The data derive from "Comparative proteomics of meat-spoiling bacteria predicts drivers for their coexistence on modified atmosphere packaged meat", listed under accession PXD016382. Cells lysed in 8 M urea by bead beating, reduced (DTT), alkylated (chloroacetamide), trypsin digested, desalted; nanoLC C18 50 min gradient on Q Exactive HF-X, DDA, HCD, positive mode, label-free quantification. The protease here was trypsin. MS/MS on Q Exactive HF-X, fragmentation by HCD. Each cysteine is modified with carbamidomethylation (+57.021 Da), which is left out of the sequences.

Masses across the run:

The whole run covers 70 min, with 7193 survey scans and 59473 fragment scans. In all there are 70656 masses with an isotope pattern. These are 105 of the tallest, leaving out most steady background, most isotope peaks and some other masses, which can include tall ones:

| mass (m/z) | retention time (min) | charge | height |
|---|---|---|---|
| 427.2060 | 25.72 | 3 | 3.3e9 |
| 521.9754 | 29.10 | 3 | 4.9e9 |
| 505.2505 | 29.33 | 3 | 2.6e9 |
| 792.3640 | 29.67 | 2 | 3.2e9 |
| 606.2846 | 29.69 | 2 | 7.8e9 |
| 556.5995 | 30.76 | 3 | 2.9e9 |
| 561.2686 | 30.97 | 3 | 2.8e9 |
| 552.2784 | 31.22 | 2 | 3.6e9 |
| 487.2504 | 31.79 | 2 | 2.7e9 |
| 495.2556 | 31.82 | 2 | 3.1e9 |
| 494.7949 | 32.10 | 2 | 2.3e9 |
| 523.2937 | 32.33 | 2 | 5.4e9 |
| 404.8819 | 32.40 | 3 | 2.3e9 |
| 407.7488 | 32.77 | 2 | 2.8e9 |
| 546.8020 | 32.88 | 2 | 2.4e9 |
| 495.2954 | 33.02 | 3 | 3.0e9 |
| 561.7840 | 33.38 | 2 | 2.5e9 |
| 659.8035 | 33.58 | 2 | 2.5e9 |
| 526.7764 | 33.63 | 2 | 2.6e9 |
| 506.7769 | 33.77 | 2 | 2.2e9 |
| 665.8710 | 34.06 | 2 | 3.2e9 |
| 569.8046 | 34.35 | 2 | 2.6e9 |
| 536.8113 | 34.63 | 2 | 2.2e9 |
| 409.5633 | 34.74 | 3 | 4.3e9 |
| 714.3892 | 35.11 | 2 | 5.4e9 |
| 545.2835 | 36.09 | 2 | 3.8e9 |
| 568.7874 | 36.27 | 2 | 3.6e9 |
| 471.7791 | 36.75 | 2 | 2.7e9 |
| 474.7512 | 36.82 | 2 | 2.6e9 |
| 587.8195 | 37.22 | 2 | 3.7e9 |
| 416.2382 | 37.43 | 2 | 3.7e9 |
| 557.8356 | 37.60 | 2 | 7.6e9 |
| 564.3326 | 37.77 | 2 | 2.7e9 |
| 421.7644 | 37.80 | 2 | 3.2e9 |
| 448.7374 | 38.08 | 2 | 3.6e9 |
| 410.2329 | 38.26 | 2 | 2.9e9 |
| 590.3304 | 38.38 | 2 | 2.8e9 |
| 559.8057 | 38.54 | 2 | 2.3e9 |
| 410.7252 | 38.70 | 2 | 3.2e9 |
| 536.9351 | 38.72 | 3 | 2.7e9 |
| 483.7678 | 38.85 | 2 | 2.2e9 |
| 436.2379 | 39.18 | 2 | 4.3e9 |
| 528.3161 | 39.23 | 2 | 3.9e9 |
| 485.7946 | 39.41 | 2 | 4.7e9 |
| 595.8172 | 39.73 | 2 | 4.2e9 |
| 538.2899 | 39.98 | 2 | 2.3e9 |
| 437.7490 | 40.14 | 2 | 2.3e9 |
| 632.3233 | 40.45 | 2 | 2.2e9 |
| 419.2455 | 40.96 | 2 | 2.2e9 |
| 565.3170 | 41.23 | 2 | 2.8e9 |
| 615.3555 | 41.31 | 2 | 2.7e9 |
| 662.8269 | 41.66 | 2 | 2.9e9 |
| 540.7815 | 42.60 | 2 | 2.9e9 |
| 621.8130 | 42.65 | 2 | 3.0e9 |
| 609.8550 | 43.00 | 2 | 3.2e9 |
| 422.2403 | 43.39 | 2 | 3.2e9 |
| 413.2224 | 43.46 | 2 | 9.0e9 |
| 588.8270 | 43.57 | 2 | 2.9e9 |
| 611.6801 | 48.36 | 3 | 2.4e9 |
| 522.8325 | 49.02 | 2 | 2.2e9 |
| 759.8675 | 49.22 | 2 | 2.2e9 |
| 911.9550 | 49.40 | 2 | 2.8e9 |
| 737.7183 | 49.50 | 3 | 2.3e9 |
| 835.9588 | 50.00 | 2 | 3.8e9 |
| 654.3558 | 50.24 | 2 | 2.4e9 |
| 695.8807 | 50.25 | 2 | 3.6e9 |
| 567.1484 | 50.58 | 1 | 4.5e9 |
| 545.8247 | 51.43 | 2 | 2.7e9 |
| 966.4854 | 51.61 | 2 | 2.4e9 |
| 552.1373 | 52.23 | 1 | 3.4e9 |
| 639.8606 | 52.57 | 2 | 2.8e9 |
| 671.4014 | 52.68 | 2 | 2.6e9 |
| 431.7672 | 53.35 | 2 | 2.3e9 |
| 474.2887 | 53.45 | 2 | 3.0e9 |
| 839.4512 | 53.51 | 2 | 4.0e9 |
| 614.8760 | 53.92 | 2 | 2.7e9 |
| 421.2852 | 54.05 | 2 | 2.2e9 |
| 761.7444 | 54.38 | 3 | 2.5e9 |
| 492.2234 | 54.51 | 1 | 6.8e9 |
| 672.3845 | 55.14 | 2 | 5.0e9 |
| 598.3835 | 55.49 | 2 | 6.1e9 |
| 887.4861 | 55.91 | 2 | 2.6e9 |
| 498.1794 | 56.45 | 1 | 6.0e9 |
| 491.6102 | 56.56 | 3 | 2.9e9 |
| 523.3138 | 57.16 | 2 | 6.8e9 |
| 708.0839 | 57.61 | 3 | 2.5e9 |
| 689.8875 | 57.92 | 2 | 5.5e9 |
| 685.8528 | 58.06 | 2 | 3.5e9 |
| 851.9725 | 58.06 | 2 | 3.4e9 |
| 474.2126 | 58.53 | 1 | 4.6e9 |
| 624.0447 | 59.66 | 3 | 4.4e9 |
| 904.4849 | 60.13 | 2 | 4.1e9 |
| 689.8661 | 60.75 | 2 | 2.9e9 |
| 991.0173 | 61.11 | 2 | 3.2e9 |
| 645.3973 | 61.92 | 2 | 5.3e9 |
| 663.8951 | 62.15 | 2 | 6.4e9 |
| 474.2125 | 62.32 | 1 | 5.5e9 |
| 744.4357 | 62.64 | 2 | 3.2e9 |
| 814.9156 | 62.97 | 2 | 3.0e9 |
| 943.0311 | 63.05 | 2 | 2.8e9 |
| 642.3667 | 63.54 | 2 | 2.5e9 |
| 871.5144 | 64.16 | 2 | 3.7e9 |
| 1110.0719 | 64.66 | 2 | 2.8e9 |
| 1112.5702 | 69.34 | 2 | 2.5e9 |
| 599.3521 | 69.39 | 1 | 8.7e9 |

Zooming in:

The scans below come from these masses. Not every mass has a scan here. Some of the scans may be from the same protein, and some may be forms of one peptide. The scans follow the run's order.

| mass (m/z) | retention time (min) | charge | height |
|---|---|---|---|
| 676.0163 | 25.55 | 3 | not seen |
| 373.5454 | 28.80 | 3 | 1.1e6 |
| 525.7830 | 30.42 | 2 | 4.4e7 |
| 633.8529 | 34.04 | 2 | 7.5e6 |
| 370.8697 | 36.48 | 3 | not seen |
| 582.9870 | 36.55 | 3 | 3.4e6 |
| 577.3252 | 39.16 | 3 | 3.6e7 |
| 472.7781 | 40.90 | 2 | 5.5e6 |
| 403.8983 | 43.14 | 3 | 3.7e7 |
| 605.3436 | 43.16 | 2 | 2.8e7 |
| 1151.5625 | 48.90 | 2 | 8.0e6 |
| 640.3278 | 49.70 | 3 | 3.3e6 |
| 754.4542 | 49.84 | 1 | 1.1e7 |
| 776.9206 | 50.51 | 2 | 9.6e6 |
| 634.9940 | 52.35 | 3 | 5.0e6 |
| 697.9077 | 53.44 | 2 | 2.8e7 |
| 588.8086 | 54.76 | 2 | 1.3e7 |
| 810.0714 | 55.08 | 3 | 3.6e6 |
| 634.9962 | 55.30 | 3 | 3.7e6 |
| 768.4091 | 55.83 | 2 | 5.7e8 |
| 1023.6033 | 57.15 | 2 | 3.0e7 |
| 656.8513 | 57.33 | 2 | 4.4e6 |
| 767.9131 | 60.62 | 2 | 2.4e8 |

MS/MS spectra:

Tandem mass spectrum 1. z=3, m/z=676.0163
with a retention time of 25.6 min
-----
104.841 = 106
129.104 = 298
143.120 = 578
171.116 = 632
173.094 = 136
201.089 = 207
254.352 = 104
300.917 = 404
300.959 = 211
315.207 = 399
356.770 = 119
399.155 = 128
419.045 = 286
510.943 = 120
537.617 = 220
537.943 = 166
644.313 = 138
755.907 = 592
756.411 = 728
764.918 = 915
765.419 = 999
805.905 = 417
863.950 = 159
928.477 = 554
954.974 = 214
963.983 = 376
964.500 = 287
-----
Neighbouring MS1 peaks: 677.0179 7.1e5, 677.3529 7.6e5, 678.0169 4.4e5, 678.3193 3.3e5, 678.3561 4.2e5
Ions assigned: none
Leading candidate: not identified

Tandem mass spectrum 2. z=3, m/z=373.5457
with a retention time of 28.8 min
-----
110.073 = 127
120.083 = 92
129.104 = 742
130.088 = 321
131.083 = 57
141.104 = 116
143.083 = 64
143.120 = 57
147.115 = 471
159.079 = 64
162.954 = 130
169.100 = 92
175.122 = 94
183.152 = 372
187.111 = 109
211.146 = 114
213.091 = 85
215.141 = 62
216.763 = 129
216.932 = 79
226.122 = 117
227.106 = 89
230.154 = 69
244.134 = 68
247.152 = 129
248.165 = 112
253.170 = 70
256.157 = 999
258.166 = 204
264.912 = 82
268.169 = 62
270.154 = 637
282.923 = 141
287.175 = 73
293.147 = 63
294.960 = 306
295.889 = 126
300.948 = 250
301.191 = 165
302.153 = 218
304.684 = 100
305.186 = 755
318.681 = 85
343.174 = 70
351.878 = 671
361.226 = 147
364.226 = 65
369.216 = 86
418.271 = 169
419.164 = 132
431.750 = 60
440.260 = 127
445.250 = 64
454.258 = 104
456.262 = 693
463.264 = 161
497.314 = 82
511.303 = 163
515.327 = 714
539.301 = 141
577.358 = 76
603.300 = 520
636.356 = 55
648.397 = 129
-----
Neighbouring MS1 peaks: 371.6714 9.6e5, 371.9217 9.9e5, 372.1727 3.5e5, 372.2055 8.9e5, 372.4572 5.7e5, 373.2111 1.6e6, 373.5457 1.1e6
Ions assigned: none
Leading candidate: no reliable match

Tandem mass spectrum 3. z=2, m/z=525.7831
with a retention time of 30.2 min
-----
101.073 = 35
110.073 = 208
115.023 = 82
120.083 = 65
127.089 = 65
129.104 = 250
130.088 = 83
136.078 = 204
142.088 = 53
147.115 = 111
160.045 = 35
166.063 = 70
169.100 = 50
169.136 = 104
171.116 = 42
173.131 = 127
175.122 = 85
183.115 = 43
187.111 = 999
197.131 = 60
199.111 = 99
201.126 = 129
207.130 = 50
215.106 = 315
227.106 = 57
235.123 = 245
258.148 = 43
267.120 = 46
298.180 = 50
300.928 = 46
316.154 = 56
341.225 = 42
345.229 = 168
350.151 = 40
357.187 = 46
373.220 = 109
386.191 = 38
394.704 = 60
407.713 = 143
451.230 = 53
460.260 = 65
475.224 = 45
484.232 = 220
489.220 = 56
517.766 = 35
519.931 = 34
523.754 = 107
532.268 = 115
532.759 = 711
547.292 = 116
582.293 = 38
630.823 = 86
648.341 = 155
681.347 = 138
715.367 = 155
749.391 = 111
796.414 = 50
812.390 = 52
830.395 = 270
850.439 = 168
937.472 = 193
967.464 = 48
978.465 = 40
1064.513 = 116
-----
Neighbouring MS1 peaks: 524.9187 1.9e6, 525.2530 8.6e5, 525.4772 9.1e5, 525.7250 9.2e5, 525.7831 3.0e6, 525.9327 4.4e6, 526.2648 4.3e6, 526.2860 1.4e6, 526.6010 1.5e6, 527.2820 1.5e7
Ions assigned:
y1 +R	175.122
y3 +GL	345.229
y4 +N[Deamidated]	460.260
y5 +S	547.292
y6 +T	648.341
y7 +T	749.391
y8 +T	850.439
y9 +S	937.472
b2 +IS	201.126
b2-H2O	183.115
a2	173.131
Leading candidate: ISTTTSN[Deamidated]GLR
Estimated confidence: confident
Lower-ranked matches: none in contention
Protein: Cysteine desulfurase (CKN69_11450, A0A2R8A114)

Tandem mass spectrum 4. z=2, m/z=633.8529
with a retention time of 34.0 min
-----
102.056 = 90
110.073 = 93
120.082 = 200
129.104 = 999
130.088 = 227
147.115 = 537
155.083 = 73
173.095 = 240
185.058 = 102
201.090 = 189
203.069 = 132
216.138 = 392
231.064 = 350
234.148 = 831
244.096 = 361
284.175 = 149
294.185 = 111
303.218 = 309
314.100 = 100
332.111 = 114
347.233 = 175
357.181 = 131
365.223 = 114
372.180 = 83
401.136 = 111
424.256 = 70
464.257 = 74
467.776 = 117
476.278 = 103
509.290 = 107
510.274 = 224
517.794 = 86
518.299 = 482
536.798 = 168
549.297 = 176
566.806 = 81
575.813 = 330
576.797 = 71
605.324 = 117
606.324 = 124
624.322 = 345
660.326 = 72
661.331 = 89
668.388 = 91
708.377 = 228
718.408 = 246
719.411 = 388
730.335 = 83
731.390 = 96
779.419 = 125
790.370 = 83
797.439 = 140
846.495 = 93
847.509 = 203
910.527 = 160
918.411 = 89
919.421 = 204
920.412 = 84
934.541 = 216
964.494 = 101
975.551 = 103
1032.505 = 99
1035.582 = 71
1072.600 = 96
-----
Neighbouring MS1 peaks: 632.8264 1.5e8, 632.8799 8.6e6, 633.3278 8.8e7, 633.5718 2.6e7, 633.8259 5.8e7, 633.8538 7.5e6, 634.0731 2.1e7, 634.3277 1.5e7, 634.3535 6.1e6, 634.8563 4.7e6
Ions assigned:
y2 +KR	303.218
y5 +HLD	668.388
y6 +E	797.439
y7 +I	910.527
b2 +DQ	244.096
b3 +I	357.181
b8	964.494
y6-H2O	779.419
imm. E	102.056
imm. H	110.073
Leading candidate: DQIIEHLDKR
Estimated confidence: fairly confident
Lower-ranked matches: none in contention
Protein: Cyclic di-AMP binding protein CbpA (cbpA, A0A2R7ZVN0)
Probable co-eluting peptide: DDTSKLEEISK (2+, m/z 632.82): y1 147.115, b2 231.064, y2 234.148, b3 332.111, y3 347.233, y4 476.278, y5 605.324, b6 660.326, y6 718.408, b8 918.411

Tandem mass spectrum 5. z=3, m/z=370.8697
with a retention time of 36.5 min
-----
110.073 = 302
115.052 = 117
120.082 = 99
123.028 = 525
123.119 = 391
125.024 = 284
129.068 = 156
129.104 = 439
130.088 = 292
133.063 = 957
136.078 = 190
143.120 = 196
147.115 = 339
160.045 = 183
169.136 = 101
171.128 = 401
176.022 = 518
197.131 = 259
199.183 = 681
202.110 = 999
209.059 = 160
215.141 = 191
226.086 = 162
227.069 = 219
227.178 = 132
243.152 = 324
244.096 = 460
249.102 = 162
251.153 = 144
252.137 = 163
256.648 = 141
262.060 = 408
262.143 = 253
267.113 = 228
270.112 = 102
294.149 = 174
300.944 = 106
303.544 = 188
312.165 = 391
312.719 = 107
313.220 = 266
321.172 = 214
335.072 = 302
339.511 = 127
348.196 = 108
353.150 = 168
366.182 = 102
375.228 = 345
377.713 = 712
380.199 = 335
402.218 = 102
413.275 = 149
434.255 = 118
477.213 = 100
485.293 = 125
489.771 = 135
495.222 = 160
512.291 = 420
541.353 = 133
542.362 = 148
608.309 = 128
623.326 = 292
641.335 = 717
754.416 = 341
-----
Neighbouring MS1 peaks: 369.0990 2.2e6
Compared with scan 4, this peptide measures about 156.10 Da lighter. The peaks in common include scan 4's b2. Moved by the same mass: that scan's y2 to 147.115 (y1 here), y5 to 512.291 (y4 here), y6 to 641.335 (y5 here), y7 to 754.416 (y6 here).
Ions assigned:
y1 +K	147.115
y2 +D	262.143
y3 +L	375.228
y4 +H	512.291
y4²⁺	256.648
y5 +E	641.335
y5²⁺	321.172
y6 +I	754.416
y6²⁺	377.713
y7²⁺ +I	434.255
b2 +DQ	244.096
y1-H2O	129.104
y1-NH3	130.088
y5-H2O	623.326
y5-H2O²⁺	312.165
y8-NH3²⁺	489.771
b2-H2O	226.086
b2-NH3	227.069
int(HLD)	366.182
int(IEH)	380.199
imm. H	110.073
Leading candidate: DQIIEHLDK
Estimated confidence: confident
Lower-ranked matches: none in contention
Protein: Cyclic di-AMP binding protein CbpA (cbpA, A0A2R7ZVN0)

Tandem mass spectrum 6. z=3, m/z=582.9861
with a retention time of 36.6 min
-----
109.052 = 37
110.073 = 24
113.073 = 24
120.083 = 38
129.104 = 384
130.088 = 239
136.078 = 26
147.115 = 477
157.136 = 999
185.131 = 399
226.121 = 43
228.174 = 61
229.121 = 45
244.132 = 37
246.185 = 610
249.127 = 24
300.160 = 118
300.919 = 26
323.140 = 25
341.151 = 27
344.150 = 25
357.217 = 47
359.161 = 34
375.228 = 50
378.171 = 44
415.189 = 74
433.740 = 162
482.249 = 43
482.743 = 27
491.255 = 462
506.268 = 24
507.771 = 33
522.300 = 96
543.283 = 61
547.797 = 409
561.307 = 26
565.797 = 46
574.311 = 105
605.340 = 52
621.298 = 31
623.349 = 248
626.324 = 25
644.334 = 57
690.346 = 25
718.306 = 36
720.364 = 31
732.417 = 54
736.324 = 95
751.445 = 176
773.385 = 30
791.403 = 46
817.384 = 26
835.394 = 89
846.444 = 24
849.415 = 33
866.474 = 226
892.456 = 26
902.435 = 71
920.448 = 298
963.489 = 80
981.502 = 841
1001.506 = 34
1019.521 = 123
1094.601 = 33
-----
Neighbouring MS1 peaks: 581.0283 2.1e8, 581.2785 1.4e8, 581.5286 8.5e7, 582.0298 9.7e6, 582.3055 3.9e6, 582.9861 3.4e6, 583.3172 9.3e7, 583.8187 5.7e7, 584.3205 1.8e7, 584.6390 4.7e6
Ions assigned: none
Leading candidate: no reliable match

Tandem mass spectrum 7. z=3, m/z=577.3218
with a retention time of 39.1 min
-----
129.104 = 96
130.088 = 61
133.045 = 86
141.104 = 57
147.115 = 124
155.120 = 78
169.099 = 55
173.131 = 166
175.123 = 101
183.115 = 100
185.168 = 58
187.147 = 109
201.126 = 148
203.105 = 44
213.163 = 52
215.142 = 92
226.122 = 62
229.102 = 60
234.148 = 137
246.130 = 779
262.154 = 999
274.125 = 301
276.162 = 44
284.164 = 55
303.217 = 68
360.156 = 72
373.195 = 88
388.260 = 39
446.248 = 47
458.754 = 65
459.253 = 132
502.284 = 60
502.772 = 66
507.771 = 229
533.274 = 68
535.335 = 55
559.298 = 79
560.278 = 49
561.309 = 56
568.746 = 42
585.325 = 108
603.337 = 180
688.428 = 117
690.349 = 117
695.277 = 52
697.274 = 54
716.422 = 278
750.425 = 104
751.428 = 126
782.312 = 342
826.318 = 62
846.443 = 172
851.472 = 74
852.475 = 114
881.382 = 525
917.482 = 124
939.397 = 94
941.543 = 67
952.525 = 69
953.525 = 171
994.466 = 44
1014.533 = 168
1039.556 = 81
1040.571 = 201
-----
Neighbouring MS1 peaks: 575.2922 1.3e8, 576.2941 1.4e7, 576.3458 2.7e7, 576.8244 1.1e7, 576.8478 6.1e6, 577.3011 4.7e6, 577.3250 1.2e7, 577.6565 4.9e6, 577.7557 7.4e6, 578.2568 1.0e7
Ions assigned:
y1 +R	175.123
y2 +K	303.217
y4 +EE	561.309
y5 +E	690.349
y7 +GV	846.443
y8 +A	917.482
y9 +P	1014.533
y9²⁺	507.771
b4	502.284
b5 +T	603.337
b6 +L	716.422
b9 +PAG	941.543
b11²⁺ +VE	585.325
a6	688.428
int(PAG)	226.122
Leading candidate: RTMITLPAGVEEEKR
Estimated confidence: confident
Lower-ranked matches: none in contention
Protein: Cyclic di-AMP binding protein CbpA (cbpA, A0A2R7ZVN0)
Probable co-eluting peptide: ISTTSQFQIK (2+, m/z 576.82): y1 147.115, b2 201.126, y3 388.260, y6 750.425, y7 851.472, y8 952.525, y9 1039.556

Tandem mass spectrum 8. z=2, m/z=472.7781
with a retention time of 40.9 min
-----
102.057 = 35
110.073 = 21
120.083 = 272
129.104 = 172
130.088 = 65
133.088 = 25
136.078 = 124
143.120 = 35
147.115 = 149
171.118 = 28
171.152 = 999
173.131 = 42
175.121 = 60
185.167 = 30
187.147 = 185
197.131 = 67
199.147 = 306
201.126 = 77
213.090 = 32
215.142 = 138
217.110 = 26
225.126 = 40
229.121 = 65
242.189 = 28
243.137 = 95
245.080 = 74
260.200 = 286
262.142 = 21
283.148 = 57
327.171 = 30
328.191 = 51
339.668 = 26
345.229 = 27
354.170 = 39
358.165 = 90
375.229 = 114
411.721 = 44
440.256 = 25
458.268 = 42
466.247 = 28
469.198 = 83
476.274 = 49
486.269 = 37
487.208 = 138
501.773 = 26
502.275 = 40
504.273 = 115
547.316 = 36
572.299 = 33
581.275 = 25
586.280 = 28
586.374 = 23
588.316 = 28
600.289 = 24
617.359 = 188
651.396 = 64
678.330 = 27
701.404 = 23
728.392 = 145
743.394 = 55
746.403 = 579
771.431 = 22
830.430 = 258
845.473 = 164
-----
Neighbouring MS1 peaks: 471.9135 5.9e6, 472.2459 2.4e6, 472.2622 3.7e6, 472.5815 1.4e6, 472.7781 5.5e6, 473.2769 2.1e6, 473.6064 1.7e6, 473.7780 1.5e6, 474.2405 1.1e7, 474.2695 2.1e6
Ions assigned:
y1 +K	147.115
y2 +L	260.200
y3 +D	375.229
y4 +E	504.273
y5 +I	617.359
y6 +E	746.403
y7 +V	845.473
b2 +VV	199.147
b3 +E	328.191
y1-H2O	129.104
y1-NH3	130.088
y2-H2O	242.189
y6-H2O	728.392
a2	171.152
int(VE-CO)	201.126
int(EI-CO)	215.142
int(EI-H2O)	225.126
int(VE)	229.121
int(EI)	243.137
int(ED)	245.080
int(IED)	358.165
int(EIED)	487.208
imm. E	102.057
Leading candidate: VVEIEDLK
Estimated confidence: fairly confident
Lower-ranked matches: none in contention
Protein: Cyclic di-AMP binding protein CbpA (cbpA, A0A2R7ZVN0)

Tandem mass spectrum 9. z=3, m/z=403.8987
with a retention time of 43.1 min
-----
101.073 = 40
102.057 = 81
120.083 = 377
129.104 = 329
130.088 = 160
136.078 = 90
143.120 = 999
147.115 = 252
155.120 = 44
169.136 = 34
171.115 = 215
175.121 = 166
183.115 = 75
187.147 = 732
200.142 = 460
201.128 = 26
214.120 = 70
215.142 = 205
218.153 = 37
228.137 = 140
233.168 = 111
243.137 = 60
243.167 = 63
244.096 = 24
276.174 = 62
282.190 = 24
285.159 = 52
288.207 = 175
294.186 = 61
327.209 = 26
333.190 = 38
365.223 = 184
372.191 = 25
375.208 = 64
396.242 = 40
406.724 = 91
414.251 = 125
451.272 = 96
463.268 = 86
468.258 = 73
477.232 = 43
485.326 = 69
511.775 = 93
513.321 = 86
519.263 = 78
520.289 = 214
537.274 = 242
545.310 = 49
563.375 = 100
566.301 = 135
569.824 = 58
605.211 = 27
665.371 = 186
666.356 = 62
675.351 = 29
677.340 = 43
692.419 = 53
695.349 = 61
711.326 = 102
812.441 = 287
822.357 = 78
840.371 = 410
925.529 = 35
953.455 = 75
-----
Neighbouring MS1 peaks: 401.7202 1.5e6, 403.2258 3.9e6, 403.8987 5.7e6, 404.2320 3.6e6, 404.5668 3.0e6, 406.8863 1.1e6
Ions assigned:
y1 +K	147.115
y2 +F	294.186
y3 +A	365.223
y3²⁺	183.115
y5 +GD	537.274
y6 +K	665.371
y6²⁺	333.190
y7 +F	812.441
y7²⁺	406.724
y8 +L	925.529
y8²⁺	463.268
y9²⁺ +N	520.289
y10²⁺ +V	569.824
b2 +AV	171.115
b3 +N	285.159
b5 +LF	545.310
y1-H2O	129.104
y1-NH3	130.088
y2-H2O	276.174
y5-H2O	519.263
y9-NH3²⁺	511.775
a2	143.120
int(NL-CO)	200.142
int(VN)	214.120
int(NL)	228.137
int(GDA)	244.096
int(VNL)	327.209
int(KGDA)	372.191
int(NLF)	375.208
imm. F	120.083
Leading candidate: AVNLFKGDAFK
Estimated confidence: confident
Lower-ranked matches: none in contention
Protein: Cysteine desulfurase (CKN69_11450, A0A2R8A114)

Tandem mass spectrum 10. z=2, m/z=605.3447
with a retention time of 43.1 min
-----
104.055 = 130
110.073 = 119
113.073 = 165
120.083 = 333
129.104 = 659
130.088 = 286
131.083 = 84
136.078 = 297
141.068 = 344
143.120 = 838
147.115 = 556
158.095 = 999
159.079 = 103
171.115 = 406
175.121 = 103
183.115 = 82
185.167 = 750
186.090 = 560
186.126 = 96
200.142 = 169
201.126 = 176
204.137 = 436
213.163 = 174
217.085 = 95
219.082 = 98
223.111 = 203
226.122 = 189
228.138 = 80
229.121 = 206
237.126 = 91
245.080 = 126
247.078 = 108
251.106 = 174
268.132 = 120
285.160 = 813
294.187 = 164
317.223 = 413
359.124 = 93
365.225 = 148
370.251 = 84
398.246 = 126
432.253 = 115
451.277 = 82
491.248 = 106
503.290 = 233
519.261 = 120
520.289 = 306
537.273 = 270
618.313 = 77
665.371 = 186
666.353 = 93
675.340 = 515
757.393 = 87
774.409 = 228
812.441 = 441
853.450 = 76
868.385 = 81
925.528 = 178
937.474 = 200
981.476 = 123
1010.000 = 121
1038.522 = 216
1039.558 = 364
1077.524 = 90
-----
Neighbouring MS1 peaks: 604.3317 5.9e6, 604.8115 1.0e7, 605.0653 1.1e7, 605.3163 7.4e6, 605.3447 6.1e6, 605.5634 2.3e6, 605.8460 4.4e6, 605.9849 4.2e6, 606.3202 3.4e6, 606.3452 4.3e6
Same neutral mass as scan 9, at another charge and at about the same time. Recurring here: that scan's y1, y2, y3, y5, y6, y7, y8 and y9²⁺.
Ions assigned:
y1 +K	147.115
y2 +F	294.187
y3 +A	365.225
y5 +GD	537.273
y6 +K	665.371
y7 +F	812.441
y8 +L	925.528
y9²⁺ +N	520.289
b2 +AV	171.115
b3 +N	285.160
b4 +L	398.246
y1-H2O	129.104
y1-NH3	130.088
y5-H2O	519.261
b3-NH3	268.132
a2	143.120
a4	370.251
imm. F	120.083
Leading candidate: AVNLFKGDAFK
Estimated confidence: confident
Lower-ranked matches: none in contention
Protein: Cysteine desulfurase (CKN69_11450, A0A2R8A114)
Probable co-eluting peptide: NAVIDEDSKVGHLTYVGDADLGK (4+, m/z 604.81): b2 186.090, y2 204.137, y3 317.223, y4 432.253, y5 503.290, y6 618.313, y7 675.340, y8 774.409, y9 937.474, y10 1038.522

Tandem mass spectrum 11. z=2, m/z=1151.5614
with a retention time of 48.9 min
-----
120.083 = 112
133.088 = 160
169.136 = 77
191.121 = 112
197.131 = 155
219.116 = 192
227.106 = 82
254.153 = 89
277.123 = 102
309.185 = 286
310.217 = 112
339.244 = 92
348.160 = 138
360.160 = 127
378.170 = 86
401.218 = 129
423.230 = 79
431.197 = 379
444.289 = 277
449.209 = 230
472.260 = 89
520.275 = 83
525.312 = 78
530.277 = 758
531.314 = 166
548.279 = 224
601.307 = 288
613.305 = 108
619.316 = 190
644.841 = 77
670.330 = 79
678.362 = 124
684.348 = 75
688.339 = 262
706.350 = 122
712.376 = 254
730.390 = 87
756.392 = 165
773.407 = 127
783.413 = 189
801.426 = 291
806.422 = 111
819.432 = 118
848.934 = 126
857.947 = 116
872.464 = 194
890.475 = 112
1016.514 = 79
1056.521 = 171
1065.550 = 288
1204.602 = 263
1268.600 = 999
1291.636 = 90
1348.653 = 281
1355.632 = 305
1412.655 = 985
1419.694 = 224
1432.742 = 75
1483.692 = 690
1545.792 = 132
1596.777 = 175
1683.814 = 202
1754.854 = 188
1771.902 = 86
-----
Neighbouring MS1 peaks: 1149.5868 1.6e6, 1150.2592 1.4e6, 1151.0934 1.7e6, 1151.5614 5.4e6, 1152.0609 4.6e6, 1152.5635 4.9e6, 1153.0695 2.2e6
Ions assigned:
y4	444.289
y6 +M[Oxidation]S	678.362
y7 +Q	806.422
y9 +SY	1056.521
y11 +PD	1268.600
y12 +S	1355.632
y13 +G	1412.655
y14 +A	1483.692
y15 +L	1596.777
y16 +S	1683.814
y17 +A	1754.854
b2 +AF	219.116
b3 +E	348.160
b4 +T	449.209
b5 +V	548.279
b6 +A	619.316
b7 +S	706.350
b8 +L	819.432
b9 +A	890.475
y11-CH4SO	1204.602
y12-CH4SO	1291.636
y13-CH4SO	1348.653
y14-CH4SO	1419.694
b4-H2O	431.197
b6-H2O	601.307
b7-H2O	688.339
b8-H2O	801.426
b9-H2O	872.464
b11-H2O	1016.514
a2	191.121
int(FE)	277.123
int(FET-H2O)	360.160
int(FET)	378.170
imm. F	120.083
Leading candidate: AFETVASLAGSPDSYQM[Oxidation]SPTVK
Estimated confidence: confident
Lower-ranked matches: none in contention
Protein: Cysteine desulfurase (CKN69_11450, A0A2R8A114)

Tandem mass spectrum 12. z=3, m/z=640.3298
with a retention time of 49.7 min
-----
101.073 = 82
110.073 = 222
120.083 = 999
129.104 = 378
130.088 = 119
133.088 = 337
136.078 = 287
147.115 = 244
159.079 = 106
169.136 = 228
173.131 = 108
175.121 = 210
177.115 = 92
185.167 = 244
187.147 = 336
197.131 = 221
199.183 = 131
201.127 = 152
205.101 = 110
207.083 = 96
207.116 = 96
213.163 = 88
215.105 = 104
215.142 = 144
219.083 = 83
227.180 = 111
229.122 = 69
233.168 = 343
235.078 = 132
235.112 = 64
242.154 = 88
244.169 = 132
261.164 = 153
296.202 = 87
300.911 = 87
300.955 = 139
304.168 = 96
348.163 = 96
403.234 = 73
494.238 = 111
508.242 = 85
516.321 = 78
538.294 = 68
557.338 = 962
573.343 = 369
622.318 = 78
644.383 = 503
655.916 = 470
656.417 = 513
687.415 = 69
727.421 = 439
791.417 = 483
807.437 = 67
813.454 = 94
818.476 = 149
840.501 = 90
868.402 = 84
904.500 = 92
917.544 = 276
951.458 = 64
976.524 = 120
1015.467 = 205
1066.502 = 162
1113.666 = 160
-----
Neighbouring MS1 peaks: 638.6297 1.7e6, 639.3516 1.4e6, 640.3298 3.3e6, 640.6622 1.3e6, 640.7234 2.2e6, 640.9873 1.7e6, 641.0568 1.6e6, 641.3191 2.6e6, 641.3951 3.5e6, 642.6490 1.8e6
Ions assigned:
y1 +R	175.121
y2 +E	304.168
y3 +V	403.234
y4 +L	516.321
y5 +G	573.343
y6 +A	644.383
y7 +M[Oxidation]	791.417
y8 +I	904.500
b2 +M[Oxidation]S	235.078
b3 +I	348.163
b7	868.402
b8 +F	1015.467
b8²⁺	508.242
y7-CH4SO	727.421
y8-CH4SO	840.501
a2	207.083
int(AGL)	242.154
imm. F	120.083
imm. Y	136.078
Leading candidate: M[Oxidation]SIDKYNFIM[Oxidation]AGLVER
Estimated confidence: confident
Lower-ranked matches: none in contention
Protein: Cysteine desulfurase (CKN69_11450, A0A2R8A114)

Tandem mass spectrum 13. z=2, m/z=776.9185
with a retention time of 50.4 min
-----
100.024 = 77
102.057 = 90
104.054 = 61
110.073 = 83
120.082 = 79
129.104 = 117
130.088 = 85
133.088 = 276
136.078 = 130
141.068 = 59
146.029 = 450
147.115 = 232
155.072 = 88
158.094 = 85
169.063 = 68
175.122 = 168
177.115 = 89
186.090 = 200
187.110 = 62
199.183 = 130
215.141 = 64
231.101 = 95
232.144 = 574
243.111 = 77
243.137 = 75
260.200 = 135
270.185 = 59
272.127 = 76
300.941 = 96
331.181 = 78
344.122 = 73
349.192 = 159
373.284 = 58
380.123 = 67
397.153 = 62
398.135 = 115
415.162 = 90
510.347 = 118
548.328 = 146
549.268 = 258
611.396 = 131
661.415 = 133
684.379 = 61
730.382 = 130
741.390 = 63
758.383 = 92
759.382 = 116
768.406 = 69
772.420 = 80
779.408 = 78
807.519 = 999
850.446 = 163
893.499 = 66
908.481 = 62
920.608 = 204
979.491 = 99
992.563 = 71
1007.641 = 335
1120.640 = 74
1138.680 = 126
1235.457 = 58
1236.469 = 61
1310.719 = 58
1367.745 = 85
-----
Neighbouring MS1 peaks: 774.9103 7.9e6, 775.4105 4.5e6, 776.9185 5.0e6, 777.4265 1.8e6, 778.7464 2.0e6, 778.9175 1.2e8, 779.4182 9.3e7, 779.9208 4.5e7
Ions assigned:
y1 +K	147.115
y2 +L	260.200
y3 +L	373.284
y4 +H	510.347
y5 +T	611.396
y7 +PV	807.519
y8 +L	920.608
y9 +S	1007.641
y10 +M	1138.680
y12 +GD	1310.719
y13 +G	1367.745
y13²⁺	684.379
b2 +AN	186.090
b3 +G	243.111
b5 +GD	415.162
y1-H2O	129.104
y1-NH3	130.088
b2-NH3	169.063
b5-H2O	397.153
b5-NH3	398.135
a2	158.094
prec-NH3²⁺	768.406
int(NGGD)	344.122
int(PVTHL)	548.328
int(PVTHLL)	661.415
imm. M	104.054
imm. H	110.073
Leading candidate: ANGGDMSLPVTHLLK
Estimated confidence: fairly confident
Lower-ranked matches: none in contention
Protein: Cyclic di-AMP binding protein CbpA (cbpA, A0A2R7ZVN0)

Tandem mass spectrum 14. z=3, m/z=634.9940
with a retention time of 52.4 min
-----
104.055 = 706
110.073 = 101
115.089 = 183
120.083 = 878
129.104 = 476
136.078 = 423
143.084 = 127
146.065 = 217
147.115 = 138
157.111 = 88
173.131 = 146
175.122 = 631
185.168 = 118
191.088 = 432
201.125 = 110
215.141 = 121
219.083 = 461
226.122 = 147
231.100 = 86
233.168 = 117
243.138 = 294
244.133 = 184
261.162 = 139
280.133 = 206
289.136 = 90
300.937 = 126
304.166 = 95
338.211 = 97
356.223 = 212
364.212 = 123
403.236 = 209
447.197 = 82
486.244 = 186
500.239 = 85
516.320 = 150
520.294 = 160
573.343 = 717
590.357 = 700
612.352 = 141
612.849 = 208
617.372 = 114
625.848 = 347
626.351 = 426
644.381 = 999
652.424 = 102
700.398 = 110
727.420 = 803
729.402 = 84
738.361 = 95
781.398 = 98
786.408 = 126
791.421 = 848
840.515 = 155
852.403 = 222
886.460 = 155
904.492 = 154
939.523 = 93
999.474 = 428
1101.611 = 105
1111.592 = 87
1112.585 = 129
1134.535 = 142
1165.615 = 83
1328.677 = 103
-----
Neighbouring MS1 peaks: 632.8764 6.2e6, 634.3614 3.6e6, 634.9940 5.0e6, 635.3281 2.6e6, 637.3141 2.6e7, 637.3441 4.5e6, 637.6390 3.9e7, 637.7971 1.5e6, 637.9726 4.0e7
Relative to scan 12, the neutral mass is about 16.01 Da lighter. Recurring here: scan 12's y1, y2, y3, y4, y5, y6, y7 and y8. Shifted by that mass, divided by the ion's charge: that scan's b7 to 852.403, b8 to 999.474, b8²⁺ to 500.239.
Ions assigned:
y1 +R	175.122
y2 +E	304.166
y3 +V	403.236
y4 +L	516.320
y5 +G	573.343
y6 +A	644.381
y7 +M[Oxidation]	791.421
y8 +I	904.492
y10 +NF	1165.615
y11 +Y	1328.677
y13²⁺ +DK	786.408
y15²⁺ +SI	886.460
b2 +MS	219.083
b4 +ID	447.197
b6 +KY	738.361
b7 +N	852.403
b8 +F	999.474
b8²⁺	500.239
y1-H2O	157.111
y7-CH4SO	727.420
a2	191.088
int(SI-CO)	173.131
int(SI)	201.125
int(FI-CO)	233.168
int(DK)	244.133
int(FI)	261.162
imm. M	104.055
imm. F	120.083
imm. Y	136.078
Leading candidate: MSIDKYNFIM[Oxidation]AGLVER
Estimated confidence: confident
Lower-ranked matches: none in contention
Protein: Cysteine desulfurase (CKN69_11450, A0A2R8A114)

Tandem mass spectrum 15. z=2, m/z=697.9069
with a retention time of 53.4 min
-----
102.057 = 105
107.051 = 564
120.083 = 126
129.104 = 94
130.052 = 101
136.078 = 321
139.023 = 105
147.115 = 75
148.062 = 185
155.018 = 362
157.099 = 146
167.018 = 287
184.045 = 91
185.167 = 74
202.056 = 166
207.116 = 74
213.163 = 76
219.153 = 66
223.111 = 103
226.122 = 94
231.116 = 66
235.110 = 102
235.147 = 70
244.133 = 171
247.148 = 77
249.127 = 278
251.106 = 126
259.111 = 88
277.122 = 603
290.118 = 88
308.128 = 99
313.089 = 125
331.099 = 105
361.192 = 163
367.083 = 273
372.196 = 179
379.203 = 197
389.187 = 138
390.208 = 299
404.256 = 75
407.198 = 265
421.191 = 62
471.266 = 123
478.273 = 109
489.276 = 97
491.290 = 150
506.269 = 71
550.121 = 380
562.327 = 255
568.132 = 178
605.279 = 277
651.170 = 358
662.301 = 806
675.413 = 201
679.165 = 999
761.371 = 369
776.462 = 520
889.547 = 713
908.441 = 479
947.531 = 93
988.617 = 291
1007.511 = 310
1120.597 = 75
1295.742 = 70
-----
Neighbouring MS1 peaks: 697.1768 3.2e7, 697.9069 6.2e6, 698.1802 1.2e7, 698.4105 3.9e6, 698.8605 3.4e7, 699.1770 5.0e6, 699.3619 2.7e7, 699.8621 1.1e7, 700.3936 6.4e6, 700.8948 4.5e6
Ions assigned:
y1 +K	147.115
y4 +SGL	404.256
y5 +S	491.290
y6 +A	562.327
y7 +I	675.413
y8 +T	776.462
y9 +L	889.547
y10 +V	988.617
y13 +GSY	1295.742
b2 +VG	157.099
b3 +S	244.133
b4 +Y	407.198
b5 +V	506.269
b3-H2O	226.122
b4-H2O	389.187
a2	129.104
a4	379.203
a5	478.273
int(GSY-H2O)	290.118
int(GSY)	308.128
imm. Y	136.078
Leading candidate: VGSYVLTIASSGLK
Estimated confidence: confident
Lower-ranked matches: none in contention
Protein: Cyclic di-AMP binding protein CbpA (cbpA, A0A2R7ZVN0)
Probable co-eluting peptide: EFIVFVGPSGCGK (2+, m/z 698.86): b2 277.122, b3 390.208, y4 421.191, b4 489.276, y6 605.279, y7 662.301, y8 761.371, y9 908.441, y10 1007.511, y11 1120.597

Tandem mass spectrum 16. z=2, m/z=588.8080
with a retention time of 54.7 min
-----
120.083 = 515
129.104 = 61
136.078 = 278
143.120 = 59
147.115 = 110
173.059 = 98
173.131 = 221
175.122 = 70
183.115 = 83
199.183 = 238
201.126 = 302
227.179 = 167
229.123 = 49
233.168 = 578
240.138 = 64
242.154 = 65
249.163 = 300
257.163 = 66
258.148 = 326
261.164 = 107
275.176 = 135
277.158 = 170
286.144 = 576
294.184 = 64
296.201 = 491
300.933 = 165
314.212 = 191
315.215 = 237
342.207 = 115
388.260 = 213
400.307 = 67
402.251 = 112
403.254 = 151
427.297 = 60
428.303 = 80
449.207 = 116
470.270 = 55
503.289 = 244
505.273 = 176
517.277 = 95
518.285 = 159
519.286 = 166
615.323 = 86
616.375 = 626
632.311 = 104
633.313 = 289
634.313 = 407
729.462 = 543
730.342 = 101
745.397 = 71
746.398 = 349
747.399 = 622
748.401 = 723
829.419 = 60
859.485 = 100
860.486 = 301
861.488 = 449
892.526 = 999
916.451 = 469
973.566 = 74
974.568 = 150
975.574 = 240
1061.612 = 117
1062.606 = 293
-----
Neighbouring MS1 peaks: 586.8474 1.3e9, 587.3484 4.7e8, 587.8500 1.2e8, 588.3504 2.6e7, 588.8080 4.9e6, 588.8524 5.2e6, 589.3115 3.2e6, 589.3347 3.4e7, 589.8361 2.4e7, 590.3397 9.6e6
Ions assigned:
y1 +K	147.115
y2 +F	294.184
y5 +SSF	615.323
y6 +D	730.342
y7 +V	829.419
y8 +S	916.451
b2 +FI	261.164
y1-H2O	129.104
y2-NH3	277.158
a2	233.168
imm. F	120.083
Leading candidate: FISVDSSFFK
Estimated confidence: confident
Lower-ranked matches: none in contention
Protein: Cyclic di-AMP binding protein CbpA (cbpA, A0A2R7ZVN0)

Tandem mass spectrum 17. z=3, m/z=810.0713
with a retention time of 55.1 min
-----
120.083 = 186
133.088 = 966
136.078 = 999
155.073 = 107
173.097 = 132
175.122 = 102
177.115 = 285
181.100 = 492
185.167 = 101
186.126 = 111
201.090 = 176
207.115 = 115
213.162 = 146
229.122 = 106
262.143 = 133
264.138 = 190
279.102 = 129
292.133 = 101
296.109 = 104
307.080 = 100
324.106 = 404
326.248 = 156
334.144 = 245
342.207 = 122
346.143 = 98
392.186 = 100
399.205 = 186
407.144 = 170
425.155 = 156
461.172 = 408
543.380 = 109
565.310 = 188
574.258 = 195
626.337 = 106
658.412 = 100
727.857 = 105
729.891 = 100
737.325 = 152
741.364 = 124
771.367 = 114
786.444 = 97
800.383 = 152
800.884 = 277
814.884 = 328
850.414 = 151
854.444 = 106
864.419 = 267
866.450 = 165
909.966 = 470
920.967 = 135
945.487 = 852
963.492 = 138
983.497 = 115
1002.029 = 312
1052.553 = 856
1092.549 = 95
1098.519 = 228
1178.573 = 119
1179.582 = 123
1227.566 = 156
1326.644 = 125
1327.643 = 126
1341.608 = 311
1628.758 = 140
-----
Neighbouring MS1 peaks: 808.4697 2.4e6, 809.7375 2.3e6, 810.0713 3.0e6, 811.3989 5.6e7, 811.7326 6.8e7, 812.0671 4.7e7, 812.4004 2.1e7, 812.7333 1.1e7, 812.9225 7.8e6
Ions assigned:
y1 +R	175.122
y4 +LVR	543.380
y5 +D	658.412
y9²⁺	565.310
y12²⁺ +TLD	729.891
y14²⁺ +CI	866.450
y15²⁺ +S	909.966
y16²⁺ +A	945.487
y17²⁺ +I	1002.029
y18²⁺ +T	1052.553
b2 +YC	324.106
b3 +T	425.155
b3-H2O	407.144
a2	296.109
imm. Y	136.078
Leading candidate: YCTIASCITLDVEQDDLVRR at M+1
Estimated confidence: confident
Lower-ranked matches: none in contention
Protein: Cyclic di-AMP binding protein CbpA (cbpA, A0A2R7ZVN0)

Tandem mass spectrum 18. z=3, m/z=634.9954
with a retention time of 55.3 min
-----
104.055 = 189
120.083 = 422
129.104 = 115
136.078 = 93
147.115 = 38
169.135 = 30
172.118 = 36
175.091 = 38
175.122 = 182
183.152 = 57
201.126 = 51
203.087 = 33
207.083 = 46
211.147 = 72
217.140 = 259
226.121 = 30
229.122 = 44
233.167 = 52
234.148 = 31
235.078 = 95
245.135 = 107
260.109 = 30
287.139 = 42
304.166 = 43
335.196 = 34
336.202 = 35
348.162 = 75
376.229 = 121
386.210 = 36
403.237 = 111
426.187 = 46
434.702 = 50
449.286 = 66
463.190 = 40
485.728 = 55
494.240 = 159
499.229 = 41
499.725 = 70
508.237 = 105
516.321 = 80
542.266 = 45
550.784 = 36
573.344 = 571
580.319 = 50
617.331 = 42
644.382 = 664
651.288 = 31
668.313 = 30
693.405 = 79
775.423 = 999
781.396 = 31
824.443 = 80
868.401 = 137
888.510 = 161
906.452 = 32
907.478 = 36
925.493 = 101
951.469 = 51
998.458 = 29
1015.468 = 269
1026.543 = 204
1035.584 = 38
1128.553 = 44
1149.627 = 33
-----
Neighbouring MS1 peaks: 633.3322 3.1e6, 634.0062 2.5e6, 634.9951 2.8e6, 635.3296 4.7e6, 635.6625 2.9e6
The same precursor as scan 14, but 3 min later. A modification may sit on another residue here, which would move the fragments between the two sites. The peaks in common include scan 14's y1, y2, y3, y4, y5 and y6.
Ions assigned:
y1 +R	175.122
y2 +E	304.166
y3 +V	403.237
y4 +L	516.321
y5 +G	573.344
y6 +A	644.382
y7 +M	775.423
y8 +I	888.510
y9 +F	1035.584
y10 +N	1149.627
b2 +M[Oxidation]S	235.078
b3 +I	348.162
b4 +D	463.190
b7 +KYN	868.401
b7²⁺	434.702
b8 +F	1015.468
b8²⁺	508.237
b9 +I	1128.553
y2-NH3	287.139
y3-NH3	386.210
b7-NH3²⁺	426.187
b8-CH4SO	951.469
b8-H2O²⁺	499.229
b8-NH3²⁺	499.725
a2	207.083
int(MA-CO)	175.091
int(SI)	201.126
int(MA)	203.087
int(ID)	229.122
int(MAG)	260.109
imm. M	104.055
imm. F	120.083
imm. Y	136.078
Leading candidate: M[Oxidation]SIDKYNFIMAGLVER
Estimated confidence: confident
Lower-ranked matches: none in contention
Protein: Cysteine desulfurase (CKN69_11450, A0A2R8A114)
Probable co-eluting peptide: MLTTMIELYR (2+, m/z 635.84): b2 245.135, y4 580.319, y5 693.405, y6 824.443, y7 925.493, y8 1026.543

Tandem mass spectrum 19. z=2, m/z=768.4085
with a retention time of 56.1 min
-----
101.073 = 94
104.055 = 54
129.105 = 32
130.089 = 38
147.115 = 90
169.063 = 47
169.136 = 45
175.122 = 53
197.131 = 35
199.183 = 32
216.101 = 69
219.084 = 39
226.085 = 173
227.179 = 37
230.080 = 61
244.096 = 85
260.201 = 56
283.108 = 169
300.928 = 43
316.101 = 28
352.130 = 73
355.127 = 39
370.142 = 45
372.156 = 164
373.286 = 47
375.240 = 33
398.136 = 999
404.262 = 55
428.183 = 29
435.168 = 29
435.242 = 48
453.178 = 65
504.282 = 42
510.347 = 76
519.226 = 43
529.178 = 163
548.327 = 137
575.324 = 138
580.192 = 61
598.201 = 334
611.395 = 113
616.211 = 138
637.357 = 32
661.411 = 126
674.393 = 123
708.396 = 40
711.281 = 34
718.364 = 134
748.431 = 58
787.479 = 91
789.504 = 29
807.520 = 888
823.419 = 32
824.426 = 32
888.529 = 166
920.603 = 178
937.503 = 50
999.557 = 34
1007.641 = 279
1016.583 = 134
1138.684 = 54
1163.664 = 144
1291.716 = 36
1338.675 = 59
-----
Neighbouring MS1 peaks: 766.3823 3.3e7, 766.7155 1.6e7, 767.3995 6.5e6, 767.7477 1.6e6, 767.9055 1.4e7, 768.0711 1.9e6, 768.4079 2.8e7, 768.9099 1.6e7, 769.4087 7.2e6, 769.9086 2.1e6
Relative to scan 13, this peptide measures about 17.02 Da lighter. Shared peaks include scan 13's y2, y3, y4, y5, y7, y8, y9 and y10. Shifted by that mass: that scan's b3 to 226.085, b5 to 398.136.
Ions assigned:
y1 +K	147.115
y2 +L	260.201
y3 +L	373.286
y4 +H	510.347
y5 +T	611.395
y7 +PV	807.520
y7²⁺	404.262
y8 +L	920.603
y9 +S	1007.641
y10 +M	1138.684
b2 +AN[Ammonia-loss]	169.063
b3 +G	226.085
b4 +G	283.108
b5 +D	398.136
b6 +M	529.178
b7 +S	616.211
y1-H2O	129.105
y1-NH3	130.089
y7-H2O	789.504
b7-H2O	598.201
b8-H2O	711.281
a5	370.142
int(PV-CO)	169.136
int(PV)	197.131
int(LL-CO)	199.183
int(MS)	219.084
int(LL)	227.179
int(GGD)	230.080
int(PVTH)	435.242
int(PVTHL)	548.327
int(PVTHLL)	661.411
imm. M	104.055
Leading candidate: AN[Ammonia-loss]GGDMSLPVTHLLK
Estimated confidence: leaning
Lower-ranked matches: none in contention
Protein: Cyclic di-AMP binding protein CbpA (cbpA, A0A2R7ZVN0), if the peptide is right

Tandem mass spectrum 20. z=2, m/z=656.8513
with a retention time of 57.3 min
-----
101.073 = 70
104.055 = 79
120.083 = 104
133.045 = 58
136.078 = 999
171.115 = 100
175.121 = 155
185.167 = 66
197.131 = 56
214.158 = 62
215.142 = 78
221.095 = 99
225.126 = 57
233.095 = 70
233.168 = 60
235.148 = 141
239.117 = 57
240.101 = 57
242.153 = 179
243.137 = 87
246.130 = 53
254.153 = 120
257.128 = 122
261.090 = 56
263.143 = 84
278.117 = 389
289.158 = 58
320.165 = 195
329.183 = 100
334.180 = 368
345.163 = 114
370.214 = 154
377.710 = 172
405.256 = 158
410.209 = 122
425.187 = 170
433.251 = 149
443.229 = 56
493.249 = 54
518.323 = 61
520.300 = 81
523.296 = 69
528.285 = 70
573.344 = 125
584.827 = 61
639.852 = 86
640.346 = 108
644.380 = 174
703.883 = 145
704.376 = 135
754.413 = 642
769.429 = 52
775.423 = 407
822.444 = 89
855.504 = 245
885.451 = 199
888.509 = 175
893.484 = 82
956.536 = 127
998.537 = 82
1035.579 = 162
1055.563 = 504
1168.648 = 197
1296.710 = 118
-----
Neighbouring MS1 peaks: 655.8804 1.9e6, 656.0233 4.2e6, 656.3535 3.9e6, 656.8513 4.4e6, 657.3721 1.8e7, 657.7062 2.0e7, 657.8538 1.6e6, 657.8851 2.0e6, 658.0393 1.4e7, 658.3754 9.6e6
Against scan 14, this peptide measures about 590.27 Da lighter. The peaks in common include scan 14's y1, y5 and y6.
Ions assigned:
y1 +R	175.121
y5	573.344
y6 +A	644.380
y7 +M	775.423
y8 +I	888.509
y9 +F	1035.579
b2 +YN	278.117
b3 +F	425.187
b2-NH3	261.090
int(AGL)	242.153
imm. M	104.055
imm. F	120.083
imm. Y	136.078
Leading candidate: YNFIMAGLVER
Estimated confidence: confident
Lower-ranked matches: none in contention
Protein: Cysteine desulfurase (CKN69_11450, A0A2R8A114)

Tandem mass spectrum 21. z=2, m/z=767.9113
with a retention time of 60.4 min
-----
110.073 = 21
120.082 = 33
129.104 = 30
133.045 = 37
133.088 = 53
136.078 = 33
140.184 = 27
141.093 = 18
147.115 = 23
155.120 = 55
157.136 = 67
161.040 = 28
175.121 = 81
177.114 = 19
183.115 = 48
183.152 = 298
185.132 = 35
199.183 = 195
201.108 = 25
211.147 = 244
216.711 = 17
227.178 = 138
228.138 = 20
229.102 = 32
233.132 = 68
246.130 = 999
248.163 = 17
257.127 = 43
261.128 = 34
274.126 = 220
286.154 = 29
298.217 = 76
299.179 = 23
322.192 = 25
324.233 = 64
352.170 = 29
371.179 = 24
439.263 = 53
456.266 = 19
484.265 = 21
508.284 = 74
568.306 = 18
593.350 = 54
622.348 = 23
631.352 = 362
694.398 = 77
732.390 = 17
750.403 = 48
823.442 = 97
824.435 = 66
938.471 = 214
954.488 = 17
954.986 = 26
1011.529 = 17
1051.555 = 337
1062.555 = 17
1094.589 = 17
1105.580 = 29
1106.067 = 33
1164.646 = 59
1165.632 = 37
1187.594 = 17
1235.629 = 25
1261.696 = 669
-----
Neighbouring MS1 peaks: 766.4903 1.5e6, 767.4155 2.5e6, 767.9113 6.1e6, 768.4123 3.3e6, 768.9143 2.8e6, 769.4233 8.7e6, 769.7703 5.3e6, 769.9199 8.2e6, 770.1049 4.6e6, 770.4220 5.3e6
Ions assigned:
y1 +R	175.121
y2 +F	322.192
y5 +GTI	593.350
y6 +T	694.398
y7 +E	823.442
y8 +D	938.471
y9 +L	1051.555
y10 +I	1164.646
y11 +P	1261.696
y11²⁺	631.352
b2 +CI	274.126
b3 +P	371.179
b4 +I	484.265
y11-H2O²⁺	622.348
a1	133.045
a2	246.130
int(IP-CO)	183.152
int(IP)	211.147
int(IPI)	324.233
int(PILD)	439.263
int(PILDE)	568.306
imm. F	120.082
Leading candidate: CIPILDETGTIFR
Estimated confidence: confident
Lower-ranked matches: none in contention
Protein: Cyclic di-AMP binding protein CbpA (cbpA, A0A2R7ZVN0)
Probable co-eluting peptide: LIAIGGAPYSTLAEYLEHASIEEKPYTK (4+, m/z 766.91): y1 147.115, b2 227.178, y2 248.163, b3 298.217, y4 508.284, y9 1094.589, y10 1165.632

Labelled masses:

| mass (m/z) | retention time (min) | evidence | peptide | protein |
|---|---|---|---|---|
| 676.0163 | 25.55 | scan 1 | unassigned | - |
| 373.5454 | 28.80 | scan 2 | unassigned | - |
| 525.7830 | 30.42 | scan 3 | ISTTTSN[Deamidated]GLR | Cysteine desulfurase (A0A2R8A114) |
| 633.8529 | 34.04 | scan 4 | DQIIEHLDKR | cbpA |
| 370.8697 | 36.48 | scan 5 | DQIIEHLDK | cbpA |
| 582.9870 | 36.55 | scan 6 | unassigned | - |
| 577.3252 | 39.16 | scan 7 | RTMITLPAGVEEEKR | cbpA |
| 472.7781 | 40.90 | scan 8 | VVEIEDLK | cbpA |
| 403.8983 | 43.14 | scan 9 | AVNLFKGDAFK | Cysteine desulfurase (A0A2R8A114) |
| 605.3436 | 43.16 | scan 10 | AVNLFKGDAFK | Cysteine desulfurase (A0A2R8A114) |
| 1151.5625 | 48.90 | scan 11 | AFETVASLAGSPDSYQM[Oxidation]SPTVK | Cysteine desulfurase (A0A2R8A114) |
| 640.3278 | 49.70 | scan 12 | M[Oxidation]SIDKYNFIM[Oxidation]AGLVER | Cysteine desulfurase (A0A2R8A114) |
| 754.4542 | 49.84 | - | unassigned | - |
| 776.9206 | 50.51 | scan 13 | ANGGDMSLPVTHLLK | cbpA |
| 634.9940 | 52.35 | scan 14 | MSIDKYNFIM[Oxidation]AGLVER | Cysteine desulfurase (A0A2R8A114) |
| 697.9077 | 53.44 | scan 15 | VGSYVLTIASSGLK | cbpA |
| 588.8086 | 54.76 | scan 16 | FISVDSSFFK | cbpA |
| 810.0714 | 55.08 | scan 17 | YCTIASCITLDVEQDDLVRR at M+1 | cbpA |
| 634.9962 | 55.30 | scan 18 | M[Oxidation]SIDKYNFIMAGLVER | Cysteine desulfurase (A0A2R8A114) |
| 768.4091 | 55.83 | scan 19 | AN[Ammonia-loss]GGDMSLPVTHLLK (uncertain) | cbpA, if the peptide is right |
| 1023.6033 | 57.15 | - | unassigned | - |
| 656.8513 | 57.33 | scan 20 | YNFIMAGLVER | Cysteine desulfurase (A0A2R8A114) |
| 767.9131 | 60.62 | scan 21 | CIPILDETGTIFR | cbpA |

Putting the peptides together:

- Scans 3, 9, 10, 11, 12, 14, 18 and 20: 5 peptides of Cysteine desulfurase (CKN69_11450, A0A2R8A114). These scans cover residues 2-23 and 71-107 of its 114 residues.
- Scans 4, 5, 7, 8, 13, 15, 16, 17 and 21: 9 peptides of Cyclic di-AMP binding protein CbpA (cbpA, A0A2R7ZVN0). These scans cover residues 36-48, 61-75, 80-89, 130-143, 156-199 and 203-210 of its 213 residues. Scan 19 may belong here too.